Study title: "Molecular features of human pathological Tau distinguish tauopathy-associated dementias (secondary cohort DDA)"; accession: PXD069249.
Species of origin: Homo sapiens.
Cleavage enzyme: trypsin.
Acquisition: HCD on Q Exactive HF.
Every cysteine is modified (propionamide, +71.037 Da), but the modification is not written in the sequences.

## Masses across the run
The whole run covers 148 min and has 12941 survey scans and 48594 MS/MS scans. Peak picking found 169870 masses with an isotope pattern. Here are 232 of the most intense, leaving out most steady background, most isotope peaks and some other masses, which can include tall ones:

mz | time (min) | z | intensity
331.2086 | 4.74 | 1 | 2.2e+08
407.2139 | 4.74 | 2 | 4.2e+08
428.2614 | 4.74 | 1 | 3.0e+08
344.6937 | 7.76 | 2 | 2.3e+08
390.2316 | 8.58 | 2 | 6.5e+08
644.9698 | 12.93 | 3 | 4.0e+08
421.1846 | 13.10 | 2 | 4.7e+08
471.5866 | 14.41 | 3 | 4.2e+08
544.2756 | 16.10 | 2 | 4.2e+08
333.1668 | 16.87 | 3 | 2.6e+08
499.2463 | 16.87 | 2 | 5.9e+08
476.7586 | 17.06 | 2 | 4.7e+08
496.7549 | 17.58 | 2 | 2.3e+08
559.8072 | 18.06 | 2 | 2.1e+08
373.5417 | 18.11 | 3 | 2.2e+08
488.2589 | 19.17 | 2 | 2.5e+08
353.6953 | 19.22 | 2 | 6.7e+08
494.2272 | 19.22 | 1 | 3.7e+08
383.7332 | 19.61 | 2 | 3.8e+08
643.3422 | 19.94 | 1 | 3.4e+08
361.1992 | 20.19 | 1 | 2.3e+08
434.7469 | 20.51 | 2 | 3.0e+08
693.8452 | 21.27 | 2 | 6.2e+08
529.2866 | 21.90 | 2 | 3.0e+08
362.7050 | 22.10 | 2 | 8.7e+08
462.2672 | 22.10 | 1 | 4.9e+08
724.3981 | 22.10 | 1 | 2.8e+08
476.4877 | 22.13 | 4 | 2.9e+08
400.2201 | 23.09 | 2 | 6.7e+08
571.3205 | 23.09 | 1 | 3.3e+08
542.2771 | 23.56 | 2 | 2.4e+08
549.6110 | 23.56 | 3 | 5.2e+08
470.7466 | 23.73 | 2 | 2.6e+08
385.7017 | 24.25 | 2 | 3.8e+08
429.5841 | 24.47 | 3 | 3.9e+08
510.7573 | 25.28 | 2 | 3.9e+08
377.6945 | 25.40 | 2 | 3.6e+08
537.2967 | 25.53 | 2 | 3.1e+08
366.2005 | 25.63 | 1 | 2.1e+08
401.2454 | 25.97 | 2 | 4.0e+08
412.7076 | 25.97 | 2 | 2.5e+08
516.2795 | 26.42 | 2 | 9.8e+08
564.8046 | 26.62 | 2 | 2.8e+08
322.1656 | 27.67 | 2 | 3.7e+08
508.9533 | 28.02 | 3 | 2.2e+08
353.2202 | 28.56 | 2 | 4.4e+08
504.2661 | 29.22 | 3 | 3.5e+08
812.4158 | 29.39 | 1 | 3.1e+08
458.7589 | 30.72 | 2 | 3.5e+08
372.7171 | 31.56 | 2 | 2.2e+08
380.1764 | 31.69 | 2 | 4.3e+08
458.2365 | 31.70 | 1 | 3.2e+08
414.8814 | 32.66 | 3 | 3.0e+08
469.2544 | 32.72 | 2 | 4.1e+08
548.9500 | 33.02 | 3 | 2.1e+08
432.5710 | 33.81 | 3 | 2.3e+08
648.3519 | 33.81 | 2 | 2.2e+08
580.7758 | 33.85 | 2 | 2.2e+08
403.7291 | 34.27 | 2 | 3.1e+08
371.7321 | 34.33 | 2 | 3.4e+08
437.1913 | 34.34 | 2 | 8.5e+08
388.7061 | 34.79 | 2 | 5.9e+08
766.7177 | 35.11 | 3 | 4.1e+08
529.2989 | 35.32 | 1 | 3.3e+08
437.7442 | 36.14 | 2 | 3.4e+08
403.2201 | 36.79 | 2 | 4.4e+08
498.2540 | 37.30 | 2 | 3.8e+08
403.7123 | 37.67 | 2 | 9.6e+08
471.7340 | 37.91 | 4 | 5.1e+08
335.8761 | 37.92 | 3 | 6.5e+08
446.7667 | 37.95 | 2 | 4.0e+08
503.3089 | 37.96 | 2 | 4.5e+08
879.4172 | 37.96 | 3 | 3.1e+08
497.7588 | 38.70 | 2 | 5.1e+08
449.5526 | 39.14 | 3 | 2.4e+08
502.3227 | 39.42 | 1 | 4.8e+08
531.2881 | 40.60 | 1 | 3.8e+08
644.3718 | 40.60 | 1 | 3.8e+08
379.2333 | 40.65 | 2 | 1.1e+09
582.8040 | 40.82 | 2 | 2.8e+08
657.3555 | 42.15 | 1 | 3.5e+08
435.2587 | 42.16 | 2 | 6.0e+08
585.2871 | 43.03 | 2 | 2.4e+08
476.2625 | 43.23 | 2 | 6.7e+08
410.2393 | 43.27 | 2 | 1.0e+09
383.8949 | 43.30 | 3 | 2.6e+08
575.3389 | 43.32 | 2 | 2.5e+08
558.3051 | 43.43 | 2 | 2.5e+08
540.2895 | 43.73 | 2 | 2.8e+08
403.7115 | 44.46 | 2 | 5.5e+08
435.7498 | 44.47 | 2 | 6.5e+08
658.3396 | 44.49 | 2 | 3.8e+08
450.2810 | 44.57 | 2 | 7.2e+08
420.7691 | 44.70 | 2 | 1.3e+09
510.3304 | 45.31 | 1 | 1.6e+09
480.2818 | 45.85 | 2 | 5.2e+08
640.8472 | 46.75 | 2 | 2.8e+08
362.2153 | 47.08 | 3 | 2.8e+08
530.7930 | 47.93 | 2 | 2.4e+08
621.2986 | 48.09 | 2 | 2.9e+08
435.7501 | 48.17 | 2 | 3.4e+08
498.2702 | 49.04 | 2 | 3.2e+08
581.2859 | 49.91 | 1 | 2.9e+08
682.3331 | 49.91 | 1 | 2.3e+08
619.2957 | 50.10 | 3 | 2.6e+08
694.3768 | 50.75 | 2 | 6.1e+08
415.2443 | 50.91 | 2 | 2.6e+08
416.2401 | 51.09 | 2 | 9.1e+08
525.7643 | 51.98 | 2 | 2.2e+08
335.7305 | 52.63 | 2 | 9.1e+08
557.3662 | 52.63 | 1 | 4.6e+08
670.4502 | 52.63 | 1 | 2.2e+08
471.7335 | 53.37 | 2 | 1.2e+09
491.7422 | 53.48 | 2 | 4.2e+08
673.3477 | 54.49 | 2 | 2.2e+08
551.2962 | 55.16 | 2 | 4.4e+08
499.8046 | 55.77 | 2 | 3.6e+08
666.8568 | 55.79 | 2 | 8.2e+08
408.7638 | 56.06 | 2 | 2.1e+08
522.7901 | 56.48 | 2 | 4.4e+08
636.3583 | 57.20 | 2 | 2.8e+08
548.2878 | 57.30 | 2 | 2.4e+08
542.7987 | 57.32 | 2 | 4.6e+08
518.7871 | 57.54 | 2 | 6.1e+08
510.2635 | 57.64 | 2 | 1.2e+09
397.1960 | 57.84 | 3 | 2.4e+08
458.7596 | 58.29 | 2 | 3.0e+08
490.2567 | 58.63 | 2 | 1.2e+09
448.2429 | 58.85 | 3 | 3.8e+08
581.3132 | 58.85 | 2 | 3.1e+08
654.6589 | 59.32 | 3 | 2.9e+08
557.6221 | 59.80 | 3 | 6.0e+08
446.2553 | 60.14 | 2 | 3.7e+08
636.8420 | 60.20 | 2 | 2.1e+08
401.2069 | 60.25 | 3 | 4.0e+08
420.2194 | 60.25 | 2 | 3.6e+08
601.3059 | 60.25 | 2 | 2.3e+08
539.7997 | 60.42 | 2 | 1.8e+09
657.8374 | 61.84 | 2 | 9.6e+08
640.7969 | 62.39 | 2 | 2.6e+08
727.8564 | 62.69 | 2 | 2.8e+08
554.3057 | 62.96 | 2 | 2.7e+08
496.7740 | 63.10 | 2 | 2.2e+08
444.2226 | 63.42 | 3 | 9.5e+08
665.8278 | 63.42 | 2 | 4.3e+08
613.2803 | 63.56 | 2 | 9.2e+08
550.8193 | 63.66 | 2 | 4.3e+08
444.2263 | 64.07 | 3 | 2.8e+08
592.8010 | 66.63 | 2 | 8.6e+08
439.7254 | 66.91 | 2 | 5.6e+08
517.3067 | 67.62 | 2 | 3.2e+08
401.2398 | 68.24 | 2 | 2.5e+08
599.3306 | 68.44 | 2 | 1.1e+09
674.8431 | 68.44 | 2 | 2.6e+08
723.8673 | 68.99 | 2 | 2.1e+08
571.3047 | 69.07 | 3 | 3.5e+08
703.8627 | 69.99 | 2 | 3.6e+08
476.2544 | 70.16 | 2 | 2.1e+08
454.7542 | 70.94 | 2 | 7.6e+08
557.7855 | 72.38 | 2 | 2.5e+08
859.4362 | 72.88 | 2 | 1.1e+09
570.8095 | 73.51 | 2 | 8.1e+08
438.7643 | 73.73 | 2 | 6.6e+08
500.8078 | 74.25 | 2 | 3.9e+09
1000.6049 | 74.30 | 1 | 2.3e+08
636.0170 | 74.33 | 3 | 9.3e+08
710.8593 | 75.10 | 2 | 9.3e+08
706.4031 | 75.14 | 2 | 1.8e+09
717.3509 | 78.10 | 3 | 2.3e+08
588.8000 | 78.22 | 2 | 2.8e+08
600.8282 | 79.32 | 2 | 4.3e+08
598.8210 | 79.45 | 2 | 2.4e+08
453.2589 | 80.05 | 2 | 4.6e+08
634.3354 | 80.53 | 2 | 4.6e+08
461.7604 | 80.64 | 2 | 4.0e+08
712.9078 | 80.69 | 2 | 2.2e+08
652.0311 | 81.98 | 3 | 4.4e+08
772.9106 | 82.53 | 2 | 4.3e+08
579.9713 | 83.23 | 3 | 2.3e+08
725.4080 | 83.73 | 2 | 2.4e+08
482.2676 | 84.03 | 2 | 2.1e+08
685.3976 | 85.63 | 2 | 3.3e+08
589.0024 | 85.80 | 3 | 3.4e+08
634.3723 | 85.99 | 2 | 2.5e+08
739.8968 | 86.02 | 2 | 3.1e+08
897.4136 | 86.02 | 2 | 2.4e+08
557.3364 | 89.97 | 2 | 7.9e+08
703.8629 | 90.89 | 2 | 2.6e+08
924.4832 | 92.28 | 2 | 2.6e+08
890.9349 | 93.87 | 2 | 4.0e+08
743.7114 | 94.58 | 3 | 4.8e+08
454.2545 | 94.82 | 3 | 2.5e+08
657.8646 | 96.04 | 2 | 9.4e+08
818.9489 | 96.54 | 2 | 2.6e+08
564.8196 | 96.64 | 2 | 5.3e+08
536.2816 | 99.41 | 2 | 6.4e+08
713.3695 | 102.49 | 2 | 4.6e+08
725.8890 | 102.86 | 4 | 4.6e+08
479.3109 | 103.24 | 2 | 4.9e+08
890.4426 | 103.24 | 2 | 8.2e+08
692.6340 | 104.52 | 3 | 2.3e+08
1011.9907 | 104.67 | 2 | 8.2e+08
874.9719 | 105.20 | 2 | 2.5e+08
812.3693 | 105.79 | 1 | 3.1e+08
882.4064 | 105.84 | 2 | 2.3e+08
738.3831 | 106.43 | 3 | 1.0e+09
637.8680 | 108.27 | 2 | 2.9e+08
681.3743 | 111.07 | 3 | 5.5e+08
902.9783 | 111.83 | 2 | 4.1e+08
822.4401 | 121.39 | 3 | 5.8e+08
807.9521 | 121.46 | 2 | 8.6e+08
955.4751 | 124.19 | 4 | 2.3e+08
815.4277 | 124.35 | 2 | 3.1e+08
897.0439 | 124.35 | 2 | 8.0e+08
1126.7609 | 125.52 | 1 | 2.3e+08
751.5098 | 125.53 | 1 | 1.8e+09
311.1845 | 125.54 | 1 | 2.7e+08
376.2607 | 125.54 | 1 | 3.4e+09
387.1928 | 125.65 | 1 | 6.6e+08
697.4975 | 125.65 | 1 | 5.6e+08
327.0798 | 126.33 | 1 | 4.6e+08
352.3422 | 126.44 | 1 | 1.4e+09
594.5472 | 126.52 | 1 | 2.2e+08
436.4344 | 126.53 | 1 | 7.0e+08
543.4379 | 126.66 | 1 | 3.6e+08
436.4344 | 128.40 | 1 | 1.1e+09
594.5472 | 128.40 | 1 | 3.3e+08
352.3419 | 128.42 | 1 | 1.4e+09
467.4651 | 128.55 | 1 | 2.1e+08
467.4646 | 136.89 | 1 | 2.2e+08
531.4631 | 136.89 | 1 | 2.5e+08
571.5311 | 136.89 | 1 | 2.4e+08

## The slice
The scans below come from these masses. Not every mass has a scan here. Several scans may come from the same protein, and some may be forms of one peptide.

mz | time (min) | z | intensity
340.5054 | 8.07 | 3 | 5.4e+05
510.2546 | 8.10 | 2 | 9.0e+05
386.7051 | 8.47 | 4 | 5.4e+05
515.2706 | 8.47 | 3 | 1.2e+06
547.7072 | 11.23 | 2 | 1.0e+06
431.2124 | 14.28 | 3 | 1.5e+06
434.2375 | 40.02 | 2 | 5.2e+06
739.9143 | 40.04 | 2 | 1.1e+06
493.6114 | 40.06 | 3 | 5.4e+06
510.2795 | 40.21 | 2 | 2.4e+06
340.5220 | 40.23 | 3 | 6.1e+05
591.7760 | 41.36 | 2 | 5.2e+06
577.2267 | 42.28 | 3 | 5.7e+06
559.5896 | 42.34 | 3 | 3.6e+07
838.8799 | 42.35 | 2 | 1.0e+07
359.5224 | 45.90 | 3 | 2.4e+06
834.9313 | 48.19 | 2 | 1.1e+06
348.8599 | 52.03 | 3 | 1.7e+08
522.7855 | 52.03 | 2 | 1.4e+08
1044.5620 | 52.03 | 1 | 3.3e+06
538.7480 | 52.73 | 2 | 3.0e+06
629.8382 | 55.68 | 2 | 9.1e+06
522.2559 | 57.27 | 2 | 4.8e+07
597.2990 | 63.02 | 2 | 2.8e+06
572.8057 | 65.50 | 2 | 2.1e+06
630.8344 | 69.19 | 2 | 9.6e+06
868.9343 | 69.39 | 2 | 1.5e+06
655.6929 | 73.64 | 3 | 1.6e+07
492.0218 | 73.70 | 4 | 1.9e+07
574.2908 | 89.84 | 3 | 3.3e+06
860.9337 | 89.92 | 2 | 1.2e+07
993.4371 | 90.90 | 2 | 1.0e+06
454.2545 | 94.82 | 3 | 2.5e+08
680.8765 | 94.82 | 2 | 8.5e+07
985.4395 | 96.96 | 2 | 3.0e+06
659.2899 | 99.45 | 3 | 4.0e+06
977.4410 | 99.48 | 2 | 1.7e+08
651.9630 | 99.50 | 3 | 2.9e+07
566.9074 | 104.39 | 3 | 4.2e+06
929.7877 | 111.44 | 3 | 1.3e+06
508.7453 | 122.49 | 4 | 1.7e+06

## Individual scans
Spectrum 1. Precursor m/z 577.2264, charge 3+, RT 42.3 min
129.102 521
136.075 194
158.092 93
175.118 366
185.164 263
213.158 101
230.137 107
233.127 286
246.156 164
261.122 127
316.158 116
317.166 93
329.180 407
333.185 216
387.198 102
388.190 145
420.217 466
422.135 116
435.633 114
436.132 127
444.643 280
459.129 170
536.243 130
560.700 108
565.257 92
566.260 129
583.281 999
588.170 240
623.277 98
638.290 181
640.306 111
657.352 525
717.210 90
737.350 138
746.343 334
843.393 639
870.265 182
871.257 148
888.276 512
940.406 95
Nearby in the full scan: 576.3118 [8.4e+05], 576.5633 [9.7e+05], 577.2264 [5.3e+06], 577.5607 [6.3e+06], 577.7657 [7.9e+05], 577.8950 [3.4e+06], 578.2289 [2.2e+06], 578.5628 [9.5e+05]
Peptide: KFEEEGNPYYSSAR and an iron(III) ion in place of three protons (+52.911 Da), position not fixed by the fragments (prob. 90%)
Source protein: Methylcrotonoyl-CoA carboxylase beta chain, mitochondrial (MCCC2, Q9HCC0)
Peak identities: [(136.075, "imm Y"), (158.092, "y1-NH3"), (175.118, "y1"), (233.127, "int. PY-CO"), (246.156, "y2"), (261.122, "int. PY"), (316.158, "y3-NH3"), (333.185, "y3"), (387.198, "b3-H2O"), (420.217, "y4"), (583.281, "y5"), (746.343, "y6"), (843.393, "y7"), (940.406, "y8-NH3")]

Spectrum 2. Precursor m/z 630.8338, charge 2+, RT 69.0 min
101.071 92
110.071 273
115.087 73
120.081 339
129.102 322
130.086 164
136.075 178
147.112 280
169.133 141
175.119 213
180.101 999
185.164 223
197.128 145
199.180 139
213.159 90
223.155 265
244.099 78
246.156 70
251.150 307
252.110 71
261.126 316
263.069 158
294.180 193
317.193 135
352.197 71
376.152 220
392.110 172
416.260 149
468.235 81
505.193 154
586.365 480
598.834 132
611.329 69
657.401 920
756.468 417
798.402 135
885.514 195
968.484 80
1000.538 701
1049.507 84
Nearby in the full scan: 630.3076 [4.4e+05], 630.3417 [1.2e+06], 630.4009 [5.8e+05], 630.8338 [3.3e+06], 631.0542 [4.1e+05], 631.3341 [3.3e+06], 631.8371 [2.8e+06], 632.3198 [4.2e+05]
Peptide: LM(ox)DEVAGIVAAR (prob. 99%)
Source protein: Cytosolic acyl coenzyme A thioester hydrolase (ACOT7, O00154)
Peak identities: [(175.119, "y1"), (197.128, "b2-CH4SO"), (246.156, "y2"), (261.126, "b2"), (263.069, "int. M(ox)D"), (317.193, "y3"), (376.152, "b3"), (392.110, "int. M(ox)DE"), (416.260, "y4"), (505.193, "b4"), (586.365, "y6"), (598.834, "precursor-CH4SO²⁺"), (657.401, "y7"), (756.468, "y8"), (885.514, "y9"), (1000.538, "y10")]
Likely also present: LVNHFVEEFK, charge 2, m/z 631.33; its peaks: y1 147.112, b2 213.159, y2 294.180, b5 611.329, y6 798.402, b8 968.484, y8 1049.507

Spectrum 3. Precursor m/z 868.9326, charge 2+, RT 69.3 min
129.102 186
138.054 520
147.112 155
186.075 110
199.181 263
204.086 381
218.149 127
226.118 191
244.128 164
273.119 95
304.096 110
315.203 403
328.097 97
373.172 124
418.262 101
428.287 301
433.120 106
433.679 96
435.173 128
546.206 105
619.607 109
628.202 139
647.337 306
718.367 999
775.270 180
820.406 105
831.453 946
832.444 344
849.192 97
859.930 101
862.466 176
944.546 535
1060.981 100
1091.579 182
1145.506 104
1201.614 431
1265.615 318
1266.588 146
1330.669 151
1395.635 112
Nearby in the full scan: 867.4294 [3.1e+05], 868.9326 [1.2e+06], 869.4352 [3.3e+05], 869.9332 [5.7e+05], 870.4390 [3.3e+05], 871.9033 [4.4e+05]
Peptide: VSGVECM(ox)IIANDATVK (prob. 99%)
Source protein: Methylcrotonoyl-CoA carboxylase beta chain, mitochondrial (MCCC2, Q9HCC0)
Peak identities: [(129.102, "y1-H2O"), (147.112, "y1"), (226.118, "b3-H2O"), (244.128, "b3"), (304.096, "int. EC"), (373.172, "int. SGVE"), (418.262, "y4"), (435.173, "int. CM(ox)I"), (647.337, "y6"), (718.367, "y7"), (831.453, "y8"), (859.930, "precursor-H2O²⁺"), (944.546, "y9"), (1091.579, "y10"), (1201.614, "y11-CH4SO"), (1265.615, "y11"), (1330.669, "y12-CH4SO")]

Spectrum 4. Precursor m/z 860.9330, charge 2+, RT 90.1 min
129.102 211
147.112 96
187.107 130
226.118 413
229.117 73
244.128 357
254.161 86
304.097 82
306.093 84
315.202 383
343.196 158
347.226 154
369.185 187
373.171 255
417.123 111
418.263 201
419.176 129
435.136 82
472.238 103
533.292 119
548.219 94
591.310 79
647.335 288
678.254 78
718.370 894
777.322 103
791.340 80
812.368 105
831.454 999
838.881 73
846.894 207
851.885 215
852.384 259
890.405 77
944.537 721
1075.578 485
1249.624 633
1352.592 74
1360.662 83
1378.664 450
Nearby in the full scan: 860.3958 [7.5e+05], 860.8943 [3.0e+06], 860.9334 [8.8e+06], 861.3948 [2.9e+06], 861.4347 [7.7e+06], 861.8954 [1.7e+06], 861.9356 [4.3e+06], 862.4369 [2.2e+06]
Relative to scan 3, this peptide measures about 16.00 Da lighter. Recurring here: that scan's b3, y1, y4, y6, y7, y8 and y9. Moved by the same mass: that scan's y10 to 1075.578, y11 to 1249.624.
Peptide: VSGVECMIIANDATVK (prob. 99%)
Source protein: Methylcrotonoyl-CoA carboxylase beta chain, mitochondrial (MCCC2, Q9HCC0)
Peak identities: [(129.102, "y1-H2O"), (147.112, "y1"), (187.107, "b2"), (226.118, "b3-H2O"), (229.117, "int. VE"), (244.128, "b3"), (304.097, "int. EC"), (306.093, "int. CM"), (315.202, "a4"), (343.196, "b4"), (347.226, "y3"), (373.171, "int. SGVE"), (417.123, "int. ECM-H2O"), (418.263, "y4"), (419.176, "int. CMI"), (435.136, "int. ECM"), (472.238, "b5"), (533.292, "y5"), (548.219, "int. ECMI"), (647.335, "y6"), (718.370, "y7"), (777.322, "b7"), (831.454, "y8"), (890.405, "b8"), (944.537, "y9"), (1075.578, "y10"), (1249.624, "y11"), (1360.662, "y12-H2O"), (1378.664, "y12")]

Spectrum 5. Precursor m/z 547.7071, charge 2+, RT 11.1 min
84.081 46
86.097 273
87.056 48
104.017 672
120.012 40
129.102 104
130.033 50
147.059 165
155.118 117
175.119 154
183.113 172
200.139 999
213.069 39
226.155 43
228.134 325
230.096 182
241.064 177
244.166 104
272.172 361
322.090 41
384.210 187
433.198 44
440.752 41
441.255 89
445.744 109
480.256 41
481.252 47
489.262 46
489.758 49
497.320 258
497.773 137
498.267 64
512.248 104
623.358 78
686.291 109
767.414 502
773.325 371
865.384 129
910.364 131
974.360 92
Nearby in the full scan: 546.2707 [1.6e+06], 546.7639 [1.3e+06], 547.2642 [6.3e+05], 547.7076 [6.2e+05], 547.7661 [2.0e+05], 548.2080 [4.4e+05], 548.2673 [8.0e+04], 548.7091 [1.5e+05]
Peptide: CM(ox)SCSSYR (prob. 90%)
Source protein: Receptor-type tyrosine-protein phosphatase zeta (PTPRZ1, P23471)
Peak identities: [(147.059, "a1"), (175.119, "y1"), (322.090, "b2"), (512.248, "y4"), (686.291, "y5"), (773.325, "y6")]

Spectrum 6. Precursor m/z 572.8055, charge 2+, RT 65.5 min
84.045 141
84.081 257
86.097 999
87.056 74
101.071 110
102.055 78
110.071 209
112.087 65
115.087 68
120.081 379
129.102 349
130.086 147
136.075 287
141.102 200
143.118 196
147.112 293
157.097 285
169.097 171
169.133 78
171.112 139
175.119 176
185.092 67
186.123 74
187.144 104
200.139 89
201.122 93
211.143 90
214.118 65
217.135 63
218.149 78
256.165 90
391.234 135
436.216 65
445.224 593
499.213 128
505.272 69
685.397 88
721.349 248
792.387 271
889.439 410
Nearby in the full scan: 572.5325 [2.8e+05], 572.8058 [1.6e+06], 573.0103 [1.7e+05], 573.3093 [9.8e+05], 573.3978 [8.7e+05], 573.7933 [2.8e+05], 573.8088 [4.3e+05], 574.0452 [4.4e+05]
Peptide: VGVPASENPFK (prob. 99%)
Source protein: Guanine nucleotide-binding protein G(I)/G(S)/G(O) subunit gamma-7 (GNG7, O60262)
Peak identities: [(84.045, "imm E-H2O"), (84.081, "imm K-NH3"), (87.056, "imm N"), (102.055, "imm E"), (120.081, "imm F"), (129.102, "a2"), (130.086, "y1-NH3"), (141.102, "int. PA-CO"), (147.112, "y1"), (157.097, "b2"), (169.097, "int. PA"), (256.165, "b3"), (391.234, "y3"), (436.216, "y8-H2O²⁺"), (445.224, "y8²⁺"), (499.213, "int. PASEN"), (505.272, "y4"), (721.349, "y6"), (792.387, "y7"), (889.439, "y8")]

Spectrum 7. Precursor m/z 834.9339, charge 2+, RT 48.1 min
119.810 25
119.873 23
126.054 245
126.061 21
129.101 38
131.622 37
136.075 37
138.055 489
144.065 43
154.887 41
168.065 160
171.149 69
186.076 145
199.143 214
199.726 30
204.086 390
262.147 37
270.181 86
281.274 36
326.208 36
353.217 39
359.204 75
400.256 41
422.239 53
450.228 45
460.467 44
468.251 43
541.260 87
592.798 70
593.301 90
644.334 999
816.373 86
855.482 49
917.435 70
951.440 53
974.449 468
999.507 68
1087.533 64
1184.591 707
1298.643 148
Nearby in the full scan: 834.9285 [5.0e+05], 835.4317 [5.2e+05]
Peptide: VVATNPIGTGDPSTPSR (prob. 99%)
Source protein: Contactin-5 (CNTN5, O94779)
Peak identities: [(171.149, "a2"), (199.143, "b2"), (262.147, "y2"), (270.181, "b3"), (353.217, "b4-H2O"), (359.204, "y3"), (468.251, "b5-NH3"), (541.260, "int. PIGTGD"), (592.798, "y12²⁺"), (593.301, "y12²⁺ isotope"), (644.334, "y6"), (816.373, "y8"), (917.435, "y9"), (974.449, "y10"), (1087.533, "y11"), (1184.591, "y12"), (1298.643, "y13")]

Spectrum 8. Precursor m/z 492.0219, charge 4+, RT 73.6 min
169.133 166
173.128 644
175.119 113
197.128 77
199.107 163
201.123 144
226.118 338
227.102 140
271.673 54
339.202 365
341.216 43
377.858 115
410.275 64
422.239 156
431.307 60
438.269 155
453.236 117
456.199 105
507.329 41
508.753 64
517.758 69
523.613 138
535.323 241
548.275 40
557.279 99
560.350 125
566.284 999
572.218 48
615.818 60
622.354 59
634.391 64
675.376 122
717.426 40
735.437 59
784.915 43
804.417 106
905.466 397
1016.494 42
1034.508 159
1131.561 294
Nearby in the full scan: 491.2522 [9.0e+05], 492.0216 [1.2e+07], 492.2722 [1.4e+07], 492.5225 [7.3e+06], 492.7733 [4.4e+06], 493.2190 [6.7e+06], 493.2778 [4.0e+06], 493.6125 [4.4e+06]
Peptide: SLPVPQLVPETEDEKKR (prob. 99%)
Source protein: Cytosolic acyl coenzyme A thioester hydrolase (ACOT7, O00154)
Peak identities: [(169.133, "int. PV-CO"), (173.128, "a2"), (175.119, "y1"), (197.128, "int. PV"), (199.107, "int. PE-CO"), (201.123, "b2"), (226.118, "int. PQ"), (227.102, "int. PE"), (271.673, "y4-H2O²⁺"), (339.202, "int. PQL"), (341.216, "int. QLV"), (377.858, "y9³⁺"), (422.239, "int. PVPQ"), (431.307, "y3"), (438.269, "int. VPQL"), (453.236, "y7²⁺"), (508.753, "y8-H2O²⁺"), (517.758, "y8²⁺"), (523.613, "y13³⁺"), (535.323, "int. PVPQL"), (557.279, "y9-H2O²⁺"), (560.350, "y4"), (566.284, "y9²⁺"), (572.218, "int. PETED"), (615.818, "y10²⁺"), (622.354, "b6"), (634.391, "int. PVPQLV"), (675.376, "y5"), (717.426, "b7-H2O"), (735.437, "b7"), (784.915, "y13²⁺"), (804.417, "y6"), (905.466, "y7"), (1016.494, "y8-H2O"), (1034.508, "y8"), (1131.561, "y9")]

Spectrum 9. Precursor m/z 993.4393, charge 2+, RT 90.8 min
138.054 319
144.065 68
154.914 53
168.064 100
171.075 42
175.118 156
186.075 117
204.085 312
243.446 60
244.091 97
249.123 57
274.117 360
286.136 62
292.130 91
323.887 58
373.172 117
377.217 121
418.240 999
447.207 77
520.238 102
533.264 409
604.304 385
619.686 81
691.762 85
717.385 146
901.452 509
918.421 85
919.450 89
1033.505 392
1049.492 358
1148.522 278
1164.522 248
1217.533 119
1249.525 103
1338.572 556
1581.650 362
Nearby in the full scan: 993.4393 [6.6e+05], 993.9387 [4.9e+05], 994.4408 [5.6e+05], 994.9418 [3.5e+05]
Peptide: FSGLDQCDGGW(diox)LADGSVR (prob. 85%) / something else (prob. 15%)
Source protein: Hyaluronan and proteoglycan link protein 2 (HAPLN2, Q9GZV7)
Peak identities: [(175.118, "y1"), (244.091, "int. DQ"), (274.117, "b3-H2O"), (286.136, "int. GLD"), (292.130, "b3"), (373.172, "int. SGLD"), (418.240, "y4"), (520.238, "b5"), (533.264, "y5"), (604.304, "y6"), (717.385, "y7"), (918.421, "y8-NH3"), (1049.492, "y10"), (1164.522, "y11"), (1338.572, "y12"), (1581.650, "y14")]

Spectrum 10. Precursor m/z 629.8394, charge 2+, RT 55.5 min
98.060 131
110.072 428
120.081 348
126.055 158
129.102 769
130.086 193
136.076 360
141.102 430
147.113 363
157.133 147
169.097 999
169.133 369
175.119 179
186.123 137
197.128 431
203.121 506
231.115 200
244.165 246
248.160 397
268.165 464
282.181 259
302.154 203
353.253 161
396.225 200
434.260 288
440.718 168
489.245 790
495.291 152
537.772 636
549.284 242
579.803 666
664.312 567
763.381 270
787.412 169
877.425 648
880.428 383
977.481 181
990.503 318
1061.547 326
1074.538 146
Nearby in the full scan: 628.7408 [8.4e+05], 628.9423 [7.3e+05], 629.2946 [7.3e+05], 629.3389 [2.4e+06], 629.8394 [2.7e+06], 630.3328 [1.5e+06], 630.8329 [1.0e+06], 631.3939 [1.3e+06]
Peptide: MVAAVACAQVPK (prob. 90%)
Source protein: Methylcrotonoyl-CoA carboxylase beta chain, mitochondrial (MCCC2, Q9HCC0)
Peak identities: [(129.102, "y1-H2O"), (130.086, "y1-NH3"), (147.113, "y1"), (203.121, "a2"), (231.115, "b2"), (244.165, "y2"), (302.154, "b3"), (787.412, "y7")]

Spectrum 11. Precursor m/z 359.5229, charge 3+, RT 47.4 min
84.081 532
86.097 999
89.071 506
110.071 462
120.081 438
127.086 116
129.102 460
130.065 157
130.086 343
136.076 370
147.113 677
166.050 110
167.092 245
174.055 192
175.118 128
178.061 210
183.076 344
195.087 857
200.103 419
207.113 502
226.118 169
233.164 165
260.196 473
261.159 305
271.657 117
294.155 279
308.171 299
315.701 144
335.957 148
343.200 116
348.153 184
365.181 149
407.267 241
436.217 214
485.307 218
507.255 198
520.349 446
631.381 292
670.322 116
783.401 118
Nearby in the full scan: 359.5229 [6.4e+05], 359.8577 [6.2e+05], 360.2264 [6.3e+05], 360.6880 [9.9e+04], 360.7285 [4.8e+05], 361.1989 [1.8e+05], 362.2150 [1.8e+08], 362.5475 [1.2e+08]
Peptide: VGHLYAAW(diox)K (prob. 90%)
Source protein: Hyaluronan and proteoglycan link protein 2 (HAPLN2, Q9GZV7)
Peak identities: [(84.081, "imm K-NH3"), (86.097, "imm L/I"), (110.071, "imm H"), (129.102, "a2"), (130.086, "y1-NH3"), (136.076, "imm Y"), (147.113, "y1"), (294.155, "b3"), (308.171, "int. GHL"), (348.153, "y2-NH3"), (365.181, "y2"), (436.217, "y3"), (507.255, "y4"), (670.322, "y5"), (783.401, "y6")]

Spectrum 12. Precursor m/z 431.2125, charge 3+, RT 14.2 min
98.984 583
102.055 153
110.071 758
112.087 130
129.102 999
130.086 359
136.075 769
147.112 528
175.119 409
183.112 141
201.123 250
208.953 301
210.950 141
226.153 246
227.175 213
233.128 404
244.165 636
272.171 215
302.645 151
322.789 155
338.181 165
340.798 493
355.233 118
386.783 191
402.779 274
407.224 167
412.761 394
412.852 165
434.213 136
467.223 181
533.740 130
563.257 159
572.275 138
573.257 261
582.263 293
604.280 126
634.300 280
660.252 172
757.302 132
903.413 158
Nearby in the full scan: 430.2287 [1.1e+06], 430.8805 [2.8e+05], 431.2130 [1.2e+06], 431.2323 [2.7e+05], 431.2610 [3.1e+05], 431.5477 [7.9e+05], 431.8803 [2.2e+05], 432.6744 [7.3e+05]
Peptide: KPYCNAHYPK (prob. 99%)
Source protein: LIM and SH3 domain protein 1 (LASP1, Q14847) (or a close relative)
Peak identities: [(110.071, "imm H"), (129.102, "y1-H2O"), (130.086, "y1-NH3"), (136.075, "imm Y"), (147.112, "y1"), (226.153, "b2"), (244.165, "y2"), (407.224, "y3"), (533.740, "y8²⁺"), (563.257, "b4"), (573.257, "b9²⁺"), (582.263, "y9²⁺"), (757.302, "int. PYCNAH"), (903.413, "y7")]

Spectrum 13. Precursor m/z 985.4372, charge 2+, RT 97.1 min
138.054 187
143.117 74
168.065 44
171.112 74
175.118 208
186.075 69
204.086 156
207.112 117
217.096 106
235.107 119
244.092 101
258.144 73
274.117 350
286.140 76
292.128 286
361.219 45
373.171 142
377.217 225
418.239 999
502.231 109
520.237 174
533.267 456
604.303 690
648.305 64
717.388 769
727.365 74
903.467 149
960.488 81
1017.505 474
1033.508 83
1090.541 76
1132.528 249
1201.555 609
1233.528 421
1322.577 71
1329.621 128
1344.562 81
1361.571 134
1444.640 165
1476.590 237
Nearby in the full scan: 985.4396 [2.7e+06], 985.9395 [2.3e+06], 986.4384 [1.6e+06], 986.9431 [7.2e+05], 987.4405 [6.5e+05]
Peptide: no confident match

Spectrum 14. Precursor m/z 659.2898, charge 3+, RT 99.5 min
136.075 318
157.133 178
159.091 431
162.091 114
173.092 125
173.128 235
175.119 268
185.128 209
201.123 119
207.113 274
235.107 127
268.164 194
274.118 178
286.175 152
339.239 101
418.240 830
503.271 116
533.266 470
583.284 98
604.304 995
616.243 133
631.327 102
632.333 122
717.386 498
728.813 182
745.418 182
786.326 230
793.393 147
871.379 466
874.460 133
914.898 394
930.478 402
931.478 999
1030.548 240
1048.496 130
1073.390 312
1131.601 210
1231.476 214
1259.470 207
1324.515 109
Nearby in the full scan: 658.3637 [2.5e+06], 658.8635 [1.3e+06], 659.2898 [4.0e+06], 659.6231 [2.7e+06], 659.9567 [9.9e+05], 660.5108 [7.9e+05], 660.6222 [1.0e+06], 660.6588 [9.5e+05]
Compared with scan 9, this peptide measures about 10.02 Da lighter. The peaks in common include that scan's y1, y4, y5, y6 and y7.
Peptide: FSGLDQCDGGWLADGSVR with a sodium ion in place of a proton (+21.982 Da) (unlocalised) (prob. 90%)
Source protein: Hyaluronan and proteoglycan link protein 2 (HAPLN2, Q9GZV7)
Peak identities: [(157.133, "int. LA-CO"), (159.091, "imm W"), (175.119, "y1"), (185.128, "int. LA"), (207.113, "a2"), (235.107, "b2"), (274.118, "b3-H2O"), (418.240, "y4"), (533.266, "y5"), (604.304, "y6"), (717.386, "y7"), (728.813, "y13²⁺"), (786.326, "y14²⁺"), (871.379, "y16²⁺"), (914.898, "y17²⁺"), (1073.390, "b10"), (1231.476, "a11"), (1259.470, "b11")]

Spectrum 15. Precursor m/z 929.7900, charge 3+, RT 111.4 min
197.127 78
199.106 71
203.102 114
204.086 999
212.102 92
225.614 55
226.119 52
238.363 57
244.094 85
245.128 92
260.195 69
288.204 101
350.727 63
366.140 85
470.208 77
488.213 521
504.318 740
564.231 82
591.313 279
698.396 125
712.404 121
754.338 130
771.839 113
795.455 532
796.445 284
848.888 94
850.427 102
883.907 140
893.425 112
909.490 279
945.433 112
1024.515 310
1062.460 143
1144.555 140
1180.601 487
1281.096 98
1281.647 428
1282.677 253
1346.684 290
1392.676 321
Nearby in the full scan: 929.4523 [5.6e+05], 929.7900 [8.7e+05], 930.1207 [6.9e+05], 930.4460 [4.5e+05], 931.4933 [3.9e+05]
Peptide: VTPN(deam)GYTLDQCIQTGVDNPGHPFIK via the M+1 peak (prob. 70%) / VTPNGYTLDQCIQTGVDNPGHPFIK via the M+2 peak (prob. 10%) / something else (prob. 20%)
A deamidated peptide is hard to tell from a heavier isotope of the unmodified one.
Source protein: Creatine kinase S-type, mitochondrial (CKMT2, P17540)
Peak identities, taking the likeliest candidate: [(199.106, "int. TP"), (212.102, "int. NP"), (245.128, "int. PF"), (260.195, "y2"), (504.318, "y4"), (698.396, "y6"), (795.455, "y7"), (909.490, "y8"), (1024.515, "y9"), (1180.601, "y11"), (1281.647, "y12"), (1392.676, "y13-NH3")]

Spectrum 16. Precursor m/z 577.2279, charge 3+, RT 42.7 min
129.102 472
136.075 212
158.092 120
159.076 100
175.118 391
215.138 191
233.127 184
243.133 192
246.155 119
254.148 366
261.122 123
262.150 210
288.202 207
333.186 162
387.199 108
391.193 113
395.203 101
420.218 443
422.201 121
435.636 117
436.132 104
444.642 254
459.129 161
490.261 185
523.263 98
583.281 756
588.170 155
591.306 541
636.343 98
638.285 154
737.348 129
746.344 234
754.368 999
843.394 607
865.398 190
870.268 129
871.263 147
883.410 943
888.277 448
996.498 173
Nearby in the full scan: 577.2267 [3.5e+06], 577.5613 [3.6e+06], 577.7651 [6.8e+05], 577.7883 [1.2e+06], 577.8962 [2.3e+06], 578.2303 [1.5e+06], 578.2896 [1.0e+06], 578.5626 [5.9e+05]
The same precursor as scan 1 and at about the same time. The peaks in common include that scan's y1, y2, y3, y4, y5, y6 and y7.
Peptide: KFEEEGNPYYSSAR plus an iron(III) ion in place of three protons (+52.911 Da), site not determined (prob. 90%)
Source protein: Methylcrotonoyl-CoA carboxylase beta chain, mitochondrial (MCCC2, Q9HCC0)
Peak identities: [(136.075, "imm Y"), (158.092, "y1-NH3"), (175.118, "y1"), (246.155, "y2"), (333.186, "y3"), (387.199, "b3-H2O"), (420.218, "y4"), (422.201, "y7²⁺"), (583.281, "y5"), (746.344, "y6"), (843.394, "y7")]

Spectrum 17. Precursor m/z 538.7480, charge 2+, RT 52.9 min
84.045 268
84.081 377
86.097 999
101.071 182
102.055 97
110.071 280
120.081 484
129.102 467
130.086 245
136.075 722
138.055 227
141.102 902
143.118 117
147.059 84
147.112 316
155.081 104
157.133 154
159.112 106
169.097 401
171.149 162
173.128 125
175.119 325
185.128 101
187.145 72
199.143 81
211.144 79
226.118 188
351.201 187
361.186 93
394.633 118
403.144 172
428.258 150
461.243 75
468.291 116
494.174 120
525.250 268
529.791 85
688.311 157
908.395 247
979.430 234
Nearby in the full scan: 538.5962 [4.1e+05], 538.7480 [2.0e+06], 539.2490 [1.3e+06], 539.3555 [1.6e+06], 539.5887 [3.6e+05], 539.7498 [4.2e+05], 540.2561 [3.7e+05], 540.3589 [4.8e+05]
Peptide: PAGYYCGFK (prob. 99%)
Source protein: Proteasome subunit alpha type-6 (PSMA6, P60900)
Peak identities: [(84.081, "imm K-NH3"), (120.081, "imm F"), (129.102, "y1-H2O"), (130.086, "y1-NH3"), (136.075, "imm Y"), (141.102, "a2"), (147.112, "y1"), (169.097, "b2"), (226.118, "b3"), (351.201, "y3"), (525.250, "y4"), (688.311, "y5"), (908.395, "y7"), (979.430, "y8")]

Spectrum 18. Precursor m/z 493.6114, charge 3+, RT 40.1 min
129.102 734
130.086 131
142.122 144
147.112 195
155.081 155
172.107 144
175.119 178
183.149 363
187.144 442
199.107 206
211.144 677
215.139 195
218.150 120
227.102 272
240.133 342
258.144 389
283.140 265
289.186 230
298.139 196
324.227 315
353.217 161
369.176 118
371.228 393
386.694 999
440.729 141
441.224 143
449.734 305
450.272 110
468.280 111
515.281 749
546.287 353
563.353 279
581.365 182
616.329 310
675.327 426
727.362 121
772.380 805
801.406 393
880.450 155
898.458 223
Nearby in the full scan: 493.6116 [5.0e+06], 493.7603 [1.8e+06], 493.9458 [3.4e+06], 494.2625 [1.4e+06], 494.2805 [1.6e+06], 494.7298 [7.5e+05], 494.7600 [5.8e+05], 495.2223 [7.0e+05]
Peptide: EKPLLPGQTPEAAK (prob. 95%)
Source protein: Protein NDRG2 (NDRG2, Q9UN36)
Peak identities: [(129.102, "y1-H2O"), (130.086, "y1-NH3"), (147.112, "y1"), (218.150, "y2"), (240.133, "b2-H2O"), (258.144, "b2"), (283.140, "int. PGQ"), (289.186, "y3"), (298.139, "int. PEA"), (324.227, "int. PLL"), (369.176, "int. PEAA"), (440.729, "y9-H2O²⁺"), (441.224, "y9-NH3²⁺"), (449.734, "y9²⁺"), (450.272, "b4-H2O"), (468.280, "b4"), (515.281, "y5"), (563.353, "b5-H2O"), (581.365, "b5"), (616.329, "y6"), (727.362, "y7-NH3"), (801.406, "y8"), (880.450, "y9-H2O"), (898.458, "y9")]

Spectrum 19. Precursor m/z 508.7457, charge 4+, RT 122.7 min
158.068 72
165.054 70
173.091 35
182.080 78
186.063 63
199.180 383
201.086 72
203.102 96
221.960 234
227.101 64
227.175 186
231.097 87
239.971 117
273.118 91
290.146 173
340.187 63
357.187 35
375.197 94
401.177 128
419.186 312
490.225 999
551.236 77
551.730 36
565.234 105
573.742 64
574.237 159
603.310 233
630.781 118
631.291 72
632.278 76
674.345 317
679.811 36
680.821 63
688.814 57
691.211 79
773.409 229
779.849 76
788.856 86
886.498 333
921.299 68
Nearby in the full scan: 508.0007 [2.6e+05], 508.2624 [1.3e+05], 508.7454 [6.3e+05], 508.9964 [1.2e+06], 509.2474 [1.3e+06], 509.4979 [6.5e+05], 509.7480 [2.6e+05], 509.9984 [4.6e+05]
Peptide: ILTEAEIDAHLVALAERD, carrying an iron(III) ion in place of three protons (+52.911 Da) at an undetermined site (prob. 40%) / something else (prob. 60%)
Source protein: Proteasome subunit alpha type-6 (PSMA6, P60900), if the peptide is right
Peak identities: [(173.091, "int. AE-CO"), (199.180, "a2"), (201.086, "int. AE"), (227.175, "b2"), (273.118, "y2-NH3"), (290.146, "y2"), (357.187, "int. AER"), (401.177, "y3-H2O"), (419.186, "y3"), (490.225, "y4"), (603.310, "y5"), (674.345, "y6"), (679.811, "b12²⁺"), (773.409, "y7"), (886.498, "y8")]

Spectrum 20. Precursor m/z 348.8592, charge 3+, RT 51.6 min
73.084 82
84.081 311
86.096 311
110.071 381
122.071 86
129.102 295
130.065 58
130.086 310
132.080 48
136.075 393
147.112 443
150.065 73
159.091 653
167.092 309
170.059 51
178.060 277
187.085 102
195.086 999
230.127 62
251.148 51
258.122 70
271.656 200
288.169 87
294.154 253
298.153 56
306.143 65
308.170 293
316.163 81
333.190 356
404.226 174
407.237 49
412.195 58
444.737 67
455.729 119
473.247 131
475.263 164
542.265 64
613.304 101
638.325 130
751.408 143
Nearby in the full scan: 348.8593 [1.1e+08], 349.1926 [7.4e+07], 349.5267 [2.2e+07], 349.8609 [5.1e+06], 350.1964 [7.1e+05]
Compared with scan 11, the neutral mass is about 31.99 Da lighter. Recurring here: scan 11's b3 and y1. Shifted by that mass: scan 11's y2 to 333.190, y3 to 404.226, y4 to 475.263, y5 to 638.325, y6 to 751.408.
Peptide: VGHLYAAWK (prob. 99%)
Source protein: Hyaluronan and proteoglycan link protein 2 (HAPLN2, Q9GZV7)
Peak identities: [(84.081, "imm K-NH3"), (86.096, "imm L/I"), (110.071, "imm H"), (129.102, "a2"), (130.086, "y1-NH3"), (136.075, "imm Y"), (147.112, "y1"), (159.091, "imm W"), (167.092, "int. GH-CO"), (195.086, "int. GH"), (230.127, "int. AW-CO"), (251.148, "int. HL"), (258.122, "int. AW"), (294.154, "b3"), (306.143, "int. YAA"), (308.170, "int. GHL"), (316.163, "y2-NH3"), (333.190, "y2"), (404.226, "y3"), (407.237, "b4"), (444.737, "y7²⁺"), (473.247, "y8²⁺"), (475.263, "y4"), (638.325, "y5"), (751.408, "y6")]

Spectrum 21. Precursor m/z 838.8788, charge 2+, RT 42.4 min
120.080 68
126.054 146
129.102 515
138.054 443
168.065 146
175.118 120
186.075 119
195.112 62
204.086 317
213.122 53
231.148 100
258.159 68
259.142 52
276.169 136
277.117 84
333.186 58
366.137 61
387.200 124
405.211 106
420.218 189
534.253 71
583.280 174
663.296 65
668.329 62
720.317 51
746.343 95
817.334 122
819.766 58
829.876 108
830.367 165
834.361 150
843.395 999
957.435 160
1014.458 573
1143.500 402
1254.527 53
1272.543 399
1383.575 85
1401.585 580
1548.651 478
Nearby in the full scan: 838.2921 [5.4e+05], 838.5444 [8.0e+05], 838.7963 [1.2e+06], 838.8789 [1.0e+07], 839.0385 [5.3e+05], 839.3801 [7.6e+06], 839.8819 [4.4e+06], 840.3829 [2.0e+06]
Relative to scan 1, this peptide measures about 52.91 Da lighter. Shared peaks include that scan's y1, y3, y4, y5, y6 and y7.
Peptide: KFEEEGNPYYSSAR (prob. 99%)
Source protein: Methylcrotonoyl-CoA carboxylase beta chain, mitochondrial (MCCC2, Q9HCC0)
Peak identities: [(120.080, "imm F"), (175.118, "y1"), (258.159, "b2-H2O"), (259.142, "b2-NH3"), (276.169, "b2"), (277.117, "int. FE"), (333.186, "y3"), (387.200, "b3-H2O"), (405.211, "b3"), (420.218, "y4"), (534.253, "b4"), (583.280, "y5"), (663.296, "b5"), (720.317, "b6"), (746.343, "y6"), (817.334, "b7-NH3"), (829.876, "precursor-H2O²⁺"), (830.367, "precursor-NH3²⁺"), (834.361, "b7"), (843.395, "y7"), (957.435, "y8"), (1014.458, "y9"), (1143.500, "y10"), (1254.527, "y11-H2O"), (1272.543, "y11"), (1383.575, "y12-H2O"), (1401.585, "y12"), (1548.651, "y13")]

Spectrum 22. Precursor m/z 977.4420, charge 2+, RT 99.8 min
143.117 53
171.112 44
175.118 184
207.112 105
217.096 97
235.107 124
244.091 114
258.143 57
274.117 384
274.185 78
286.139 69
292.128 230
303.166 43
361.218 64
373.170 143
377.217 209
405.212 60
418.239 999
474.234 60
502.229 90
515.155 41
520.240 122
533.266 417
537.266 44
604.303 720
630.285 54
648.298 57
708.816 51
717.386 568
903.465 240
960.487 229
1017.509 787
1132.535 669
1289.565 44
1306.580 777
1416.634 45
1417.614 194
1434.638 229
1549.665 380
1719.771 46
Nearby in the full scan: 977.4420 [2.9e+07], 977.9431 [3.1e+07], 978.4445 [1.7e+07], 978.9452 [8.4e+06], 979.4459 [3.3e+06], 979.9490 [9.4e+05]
Compared with scan 14, the neutral mass is about 21.98 Da lighter. The peaks in common include scan 14's b2, y1, y4, y5, y6 and y7.
Peptide: FSGLDQCDGGWLADGSVR (prob. 99%)
Source protein: Hyaluronan and proteoglycan link protein 2 (HAPLN2, Q9GZV7)
Peak identities: [(143.117, "int. GL-CO"), (171.112, "int. GL"), (175.118, "y1"), (207.112, "a2"), (217.096, "b2-H2O"), (235.107, "b2"), (244.091, "int. DQ"), (258.143, "int. SGL"), (274.117, "b3-H2O"), (274.185, "y2"), (286.139, "int. GLD"), (292.128, "b3"), (361.218, "y3"), (373.170, "int. SGLD"), (377.217, "a4"), (405.212, "b4"), (418.239, "y4"), (502.229, "b5-H2O"), (520.240, "b5"), (533.266, "y5"), (604.303, "y6"), (630.285, "b6-H2O"), (648.298, "b6"), (708.816, "y13-H2O²⁺"), (717.386, "y7"), (903.465, "y8"), (960.487, "y9"), (1017.509, "y10"), (1132.535, "y11"), (1289.565, "y12-NH3"), (1306.580, "y12"), (1416.634, "y13-H2O"), (1417.614, "y13-NH3"), (1434.638, "y13"), (1549.665, "y14"), (1719.771, "y16")]

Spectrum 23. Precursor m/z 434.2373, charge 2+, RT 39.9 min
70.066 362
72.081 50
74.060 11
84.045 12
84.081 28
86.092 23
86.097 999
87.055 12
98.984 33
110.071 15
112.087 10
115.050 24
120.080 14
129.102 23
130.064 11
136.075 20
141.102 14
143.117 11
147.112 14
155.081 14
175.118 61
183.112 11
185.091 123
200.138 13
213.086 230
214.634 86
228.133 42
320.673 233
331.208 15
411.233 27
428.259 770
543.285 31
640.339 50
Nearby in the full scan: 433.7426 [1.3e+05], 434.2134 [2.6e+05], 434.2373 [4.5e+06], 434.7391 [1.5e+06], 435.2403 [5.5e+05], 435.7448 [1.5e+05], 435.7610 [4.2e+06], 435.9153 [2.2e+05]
Peptide: GGLPDPGVR (prob. 99%)
Source protein: Hyaluronan and proteoglycan link protein 2 (HAPLN2, Q9GZV7)
Peak identities: [(70.066, "imm P"), (72.081, "imm V"), (86.097, "imm L/I"), (87.055, "a2"), (112.087, "imm R-NH3"), (115.050, "b2"), (155.081, "int. PG"), (175.118, "y1"), (185.091, "int. PD-CO"), (200.138, "a3"), (213.086, "int. PD"), (214.634, "y4²⁺"), (228.133, "b3"), (320.673, "y6²⁺"), (331.208, "y3"), (411.233, "y4-NH3"), (428.259, "y4"), (543.285, "y5"), (640.339, "y6")]

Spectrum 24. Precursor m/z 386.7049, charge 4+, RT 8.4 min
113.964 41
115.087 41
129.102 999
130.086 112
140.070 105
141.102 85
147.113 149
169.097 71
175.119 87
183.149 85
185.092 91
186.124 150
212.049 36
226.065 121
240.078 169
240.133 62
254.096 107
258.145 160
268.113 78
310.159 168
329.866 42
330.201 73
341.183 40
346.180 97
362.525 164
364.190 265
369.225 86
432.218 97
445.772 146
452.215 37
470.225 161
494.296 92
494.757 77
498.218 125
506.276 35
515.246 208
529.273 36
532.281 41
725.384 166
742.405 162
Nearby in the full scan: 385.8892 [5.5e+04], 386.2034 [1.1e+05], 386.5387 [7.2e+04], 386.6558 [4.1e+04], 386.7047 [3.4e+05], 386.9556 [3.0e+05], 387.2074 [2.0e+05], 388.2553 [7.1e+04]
Peptide: ETKEEGKPLQQEK (prob. 90%)
Source protein: Neurofilament medium polypeptide (NEFM, P07197)
Peak identities: [(129.102, "y1-H2O"), (130.086, "y1-NH3"), (147.113, "y1"), (258.145, "y2-H2O"), (341.183, "b3-H2O"), (470.225, "b4-H2O"), (515.246, "y4-NH3"), (532.281, "y4"), (725.384, "y6-NH3"), (742.405, "y6")]

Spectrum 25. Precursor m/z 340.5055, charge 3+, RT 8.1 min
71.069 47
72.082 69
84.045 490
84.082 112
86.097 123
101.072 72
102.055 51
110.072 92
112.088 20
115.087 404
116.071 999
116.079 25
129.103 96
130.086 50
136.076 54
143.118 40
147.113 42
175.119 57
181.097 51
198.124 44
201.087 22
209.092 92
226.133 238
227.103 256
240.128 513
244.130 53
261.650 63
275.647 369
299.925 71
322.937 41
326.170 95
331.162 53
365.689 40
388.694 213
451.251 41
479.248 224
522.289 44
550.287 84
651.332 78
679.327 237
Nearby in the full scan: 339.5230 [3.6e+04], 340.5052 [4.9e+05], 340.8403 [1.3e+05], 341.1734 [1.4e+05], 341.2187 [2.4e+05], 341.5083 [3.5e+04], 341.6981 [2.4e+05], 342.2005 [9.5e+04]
Peptide: RQGHAEPQP (prob. 99%)
Source protein: Cytosolic acyl coenzyme A thioester hydrolase (ACOT7, O00154)
Peak identities: [(84.045, "imm E-H2O"), (101.072, "imm Q"), (102.055, "imm E"), (110.072, "imm H"), (112.088, "imm R-NH3"), (116.071, "y1"), (201.087, "int. AE"), (227.103, "y2-NH3"), (240.128, "b4²⁺"), (244.130, "y2"), (275.647, "b5²⁺"), (331.162, "b6-H2O²⁺"), (388.694, "b7²⁺"), (451.251, "a4"), (479.248, "b4"), (522.289, "a5"), (550.287, "b5"), (651.332, "a6"), (679.327, "b6")]

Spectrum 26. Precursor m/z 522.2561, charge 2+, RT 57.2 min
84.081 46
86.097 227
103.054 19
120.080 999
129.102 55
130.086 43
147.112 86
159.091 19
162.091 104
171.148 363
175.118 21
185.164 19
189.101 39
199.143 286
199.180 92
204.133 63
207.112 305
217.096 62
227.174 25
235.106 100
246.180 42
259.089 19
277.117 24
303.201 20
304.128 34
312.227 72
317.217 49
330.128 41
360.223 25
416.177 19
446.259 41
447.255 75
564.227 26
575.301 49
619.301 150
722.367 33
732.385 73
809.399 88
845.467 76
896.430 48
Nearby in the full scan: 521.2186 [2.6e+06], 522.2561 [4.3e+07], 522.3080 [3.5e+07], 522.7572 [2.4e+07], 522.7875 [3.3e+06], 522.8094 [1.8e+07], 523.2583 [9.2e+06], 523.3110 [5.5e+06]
Peptide: FSSFEEAVK (prob. 99%)
Source protein: Receptor-type tyrosine-protein phosphatase zeta (PTPRZ1, P23471)
Peak identities: [(84.081, "imm K-NH3"), (120.080, "imm F"), (129.102, "y1-H2O"), (130.086, "y1-NH3"), (147.112, "y1"), (207.112, "a2"), (217.096, "b2-H2O"), (235.106, "b2"), (246.180, "y2"), (259.089, "int. EE"), (277.117, "int. FE"), (304.128, "b3-H2O"), (317.217, "y3"), (330.128, "int. EEA"), (446.259, "y4"), (575.301, "y5"), (722.367, "y6"), (809.399, "y7"), (896.430, "y8")]

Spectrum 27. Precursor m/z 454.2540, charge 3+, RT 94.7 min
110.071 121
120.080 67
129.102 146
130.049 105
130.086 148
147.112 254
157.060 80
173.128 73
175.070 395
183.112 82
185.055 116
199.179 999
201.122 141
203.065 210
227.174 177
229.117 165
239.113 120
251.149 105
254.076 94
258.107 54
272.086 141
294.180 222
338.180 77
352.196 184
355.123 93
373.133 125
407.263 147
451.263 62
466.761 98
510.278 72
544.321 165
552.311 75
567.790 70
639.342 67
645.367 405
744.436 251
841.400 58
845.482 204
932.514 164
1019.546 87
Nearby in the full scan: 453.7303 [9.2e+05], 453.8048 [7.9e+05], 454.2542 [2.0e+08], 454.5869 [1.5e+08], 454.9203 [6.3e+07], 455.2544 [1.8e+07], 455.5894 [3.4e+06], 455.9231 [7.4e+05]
Peptide: LLDSSTVTHLFK (prob. 99%)
Source protein: Proteasome subunit alpha type-6 (PSMA6, P60900)
Peak identities: [(110.071, "imm H"), (120.080, "imm F"), (129.102, "y1-H2O"), (130.086, "y1-NH3"), (147.112, "y1"), (157.060, "int. SS-H2O"), (173.128, "int. TV-CO"), (175.070, "int. SS"), (183.112, "int. TV-H2O"), (185.055, "int. DS-H2O"), (199.179, "a2"), (201.122, "int. TV"), (203.065, "int. DS"), (227.174, "b2"), (229.117, "int. LD"), (239.113, "int. TH"), (251.149, "int. HL"), (294.180, "y2"), (338.180, "int. VTH"), (352.196, "int. THL"), (407.263, "y3"), (451.263, "int. VTHL"), (466.761, "y8²⁺"), (510.278, "y9²⁺"), (544.321, "y4"), (567.790, "y10²⁺"), (645.367, "y5"), (744.436, "y6"), (845.482, "y7"), (932.514, "y8"), (1019.546, "y9")]

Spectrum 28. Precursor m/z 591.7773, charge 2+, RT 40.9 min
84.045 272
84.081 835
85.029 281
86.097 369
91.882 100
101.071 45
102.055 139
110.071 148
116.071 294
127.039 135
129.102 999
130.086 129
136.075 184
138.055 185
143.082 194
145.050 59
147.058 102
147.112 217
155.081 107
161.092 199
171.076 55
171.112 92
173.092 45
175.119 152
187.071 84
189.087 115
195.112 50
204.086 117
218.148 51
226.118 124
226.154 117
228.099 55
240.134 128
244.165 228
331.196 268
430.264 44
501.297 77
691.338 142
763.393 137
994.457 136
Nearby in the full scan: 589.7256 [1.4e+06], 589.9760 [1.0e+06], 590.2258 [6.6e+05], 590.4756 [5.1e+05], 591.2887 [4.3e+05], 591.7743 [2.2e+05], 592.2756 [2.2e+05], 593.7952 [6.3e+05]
Peptide: STGCDFAVSPK (prob. 99%)
Source protein: Succinyl-CoA:3-ketoacid coenzyme A transferase 1, mitochondrial (OXCT1, P55809)
Peak identities: [(84.081, "imm K-NH3"), (129.102, "y1-H2O"), (130.086, "y1-NH3"), (147.112, "y1"), (161.092, "a2"), (171.076, "b2-H2O"), (189.087, "b2"), (226.154, "y2-H2O"), (228.099, "b3-H2O"), (244.165, "y2"), (331.196, "y3"), (430.264, "y4"), (501.297, "y5"), (763.393, "y7"), (994.457, "y9")]

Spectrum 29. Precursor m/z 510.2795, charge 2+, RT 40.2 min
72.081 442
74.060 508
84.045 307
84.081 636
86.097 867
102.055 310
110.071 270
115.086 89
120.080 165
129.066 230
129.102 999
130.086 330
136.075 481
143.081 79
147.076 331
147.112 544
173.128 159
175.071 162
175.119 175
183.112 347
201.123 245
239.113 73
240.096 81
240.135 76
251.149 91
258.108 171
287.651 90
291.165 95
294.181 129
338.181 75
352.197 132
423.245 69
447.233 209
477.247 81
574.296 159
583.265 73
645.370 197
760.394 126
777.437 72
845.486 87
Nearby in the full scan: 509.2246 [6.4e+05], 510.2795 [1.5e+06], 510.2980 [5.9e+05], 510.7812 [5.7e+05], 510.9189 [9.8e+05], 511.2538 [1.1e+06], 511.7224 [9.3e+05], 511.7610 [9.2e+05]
Compared with scan 27, this peptide measures about 341.20 Da lighter. Recurring here: that scan's y1, y2, y5 and y7.
Peptide: SSTVTHLFK (prob. 98%)
Source protein: Proteasome subunit alpha type-6 (PSMA6, P60900)
Peak identities: [(72.081, "imm V"), (74.060, "imm T"), (84.081, "imm K-NH3"), (86.097, "imm L/I"), (110.071, "imm H"), (120.080, "imm F"), (129.102, "y1-H2O"), (130.086, "y1-NH3"), (147.076, "a2"), (147.112, "y1"), (175.071, "b2"), (258.108, "b3-H2O"), (294.181, "y2"), (338.181, "int. VTH"), (352.197, "int. THL"), (423.245, "y7²⁺"), (645.370, "y5"), (845.486, "y7")]

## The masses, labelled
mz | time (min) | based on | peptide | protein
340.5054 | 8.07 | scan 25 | RQGHAEPQP | ACOT7
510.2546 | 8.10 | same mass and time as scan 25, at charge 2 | RQGHAEPQP | ACOT7
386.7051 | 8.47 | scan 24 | ETKEEGKPLQQEK | NEFM
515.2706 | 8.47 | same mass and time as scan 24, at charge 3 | ETKEEGKPLQQEK | NEFM
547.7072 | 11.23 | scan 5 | CM(ox)SCSSYR | PTPRZ1
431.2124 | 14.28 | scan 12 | KPYCNAHYPK | LASP1 (or a close relative)
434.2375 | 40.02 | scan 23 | GGLPDPGVR | HAPLN2
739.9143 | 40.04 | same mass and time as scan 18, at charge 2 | EKPLLPGQTPEAAK | NDRG2
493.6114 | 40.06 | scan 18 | EKPLLPGQTPEAAK | NDRG2
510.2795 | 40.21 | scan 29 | SSTVTHLFK | PSMA6
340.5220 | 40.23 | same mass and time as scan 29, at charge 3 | SSTVTHLFK | PSMA6
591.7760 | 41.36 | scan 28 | STGCDFAVSPK | OXCT1
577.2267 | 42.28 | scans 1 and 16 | KFEEEGNPYYSSAR + an iron(III) ion in place of three protons (+52.911 Da) (site open) | MCCC2
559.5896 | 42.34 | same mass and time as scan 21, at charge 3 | KFEEEGNPYYSSAR | MCCC2
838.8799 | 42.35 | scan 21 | KFEEEGNPYYSSAR | MCCC2
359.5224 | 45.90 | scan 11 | VGHLYAAW(diox)K | HAPLN2
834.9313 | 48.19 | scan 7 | VVATNPIGTGDPSTPSR | CNTN5
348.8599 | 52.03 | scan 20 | VGHLYAAWK | HAPLN2
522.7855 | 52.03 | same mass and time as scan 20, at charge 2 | VGHLYAAWK | HAPLN2
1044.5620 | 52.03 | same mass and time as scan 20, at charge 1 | VGHLYAAWK | HAPLN2
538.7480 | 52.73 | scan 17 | PAGYYCGFK | PSMA6
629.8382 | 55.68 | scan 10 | MVAAVACAQVPK | MCCC2
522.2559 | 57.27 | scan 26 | FSSFEEAVK | PTPRZ1
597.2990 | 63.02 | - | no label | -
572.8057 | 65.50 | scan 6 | VGVPASENPFK | GNG7
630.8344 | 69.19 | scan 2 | LM(ox)DEVAGIVAAR | ACOT7
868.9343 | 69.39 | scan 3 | VSGVECM(ox)IIANDATVK | MCCC2
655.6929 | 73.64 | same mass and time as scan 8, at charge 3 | SLPVPQLVPETEDEKKR | ACOT7
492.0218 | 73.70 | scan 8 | SLPVPQLVPETEDEKKR | ACOT7
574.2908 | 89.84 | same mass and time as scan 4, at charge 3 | VSGVECMIIANDATVK | MCCC2
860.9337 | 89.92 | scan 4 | VSGVECMIIANDATVK | MCCC2
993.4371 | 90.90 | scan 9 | FSGLDQCDGGW(diox)LADGSVR | HAPLN2
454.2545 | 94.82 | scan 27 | LLDSSTVTHLFK | PSMA6
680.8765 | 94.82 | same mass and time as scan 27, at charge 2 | LLDSSTVTHLFK | PSMA6
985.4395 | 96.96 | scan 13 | no label | -
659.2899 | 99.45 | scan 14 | FSGLDQCDGGWLADGSVR with a sodium ion in place of a proton (+21.982 Da); the site is not settled | HAPLN2
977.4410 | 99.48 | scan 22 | FSGLDQCDGGWLADGSVR | HAPLN2
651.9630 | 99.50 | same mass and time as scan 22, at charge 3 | FSGLDQCDGGWLADGSVR | HAPLN2
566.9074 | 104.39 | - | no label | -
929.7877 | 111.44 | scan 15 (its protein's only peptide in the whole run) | VTPN(deam)GYTLDQCIQTGVDNPGHPFIK via the M+1 peak (uncertain) | CKMT2 (rests on one peptide)
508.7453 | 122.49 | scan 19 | ILTEAEIDAHLVALAERD and an iron(III) ion in place of three protons (+52.911 Da), position not fixed by the fragments (only a guess) | PSMA6, if the peptide is right

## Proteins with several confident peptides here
- Scans 1, 3, 4, 10, 16 and 21: 3 peptides of Methylcrotonoyl-CoA carboxylase beta chain, mitochondrial (MCCC2, Q9HCC0). These scans cover residues 126-141, 425-436 and 512-525 of its 563 residues.
- Scans 2, 8 and 25: 3 peptides of Cytosolic acyl coenzyme A thioester hydrolase (ACOT7, O00154). These scans cover residues 253-264, 341-357 and 372-380 of its 380 residues.
- Scans 5 and 26: 2 peptides of Receptor-type tyrosine-protein phosphatase zeta (PTPRZ1, P23471). These scans cover residues 163-171 and 1442-1449 of its 2315 residues.
- Scans 9, 11, 14, 20, 22 and 23: 3 peptides of Hyaluronan and proteoglycan link protein 2 (HAPLN2, Q9GZV7). These scans cover residues 275-301 and 312-320 of its 340 residues.
- Scans 17, 27 and 29: 3 peptides of Proteasome subunit alpha type-6 (PSMA6, P60900). These scans cover residues 60-71 and 156-164 of its 246 residues. Scan 19 may belong here too.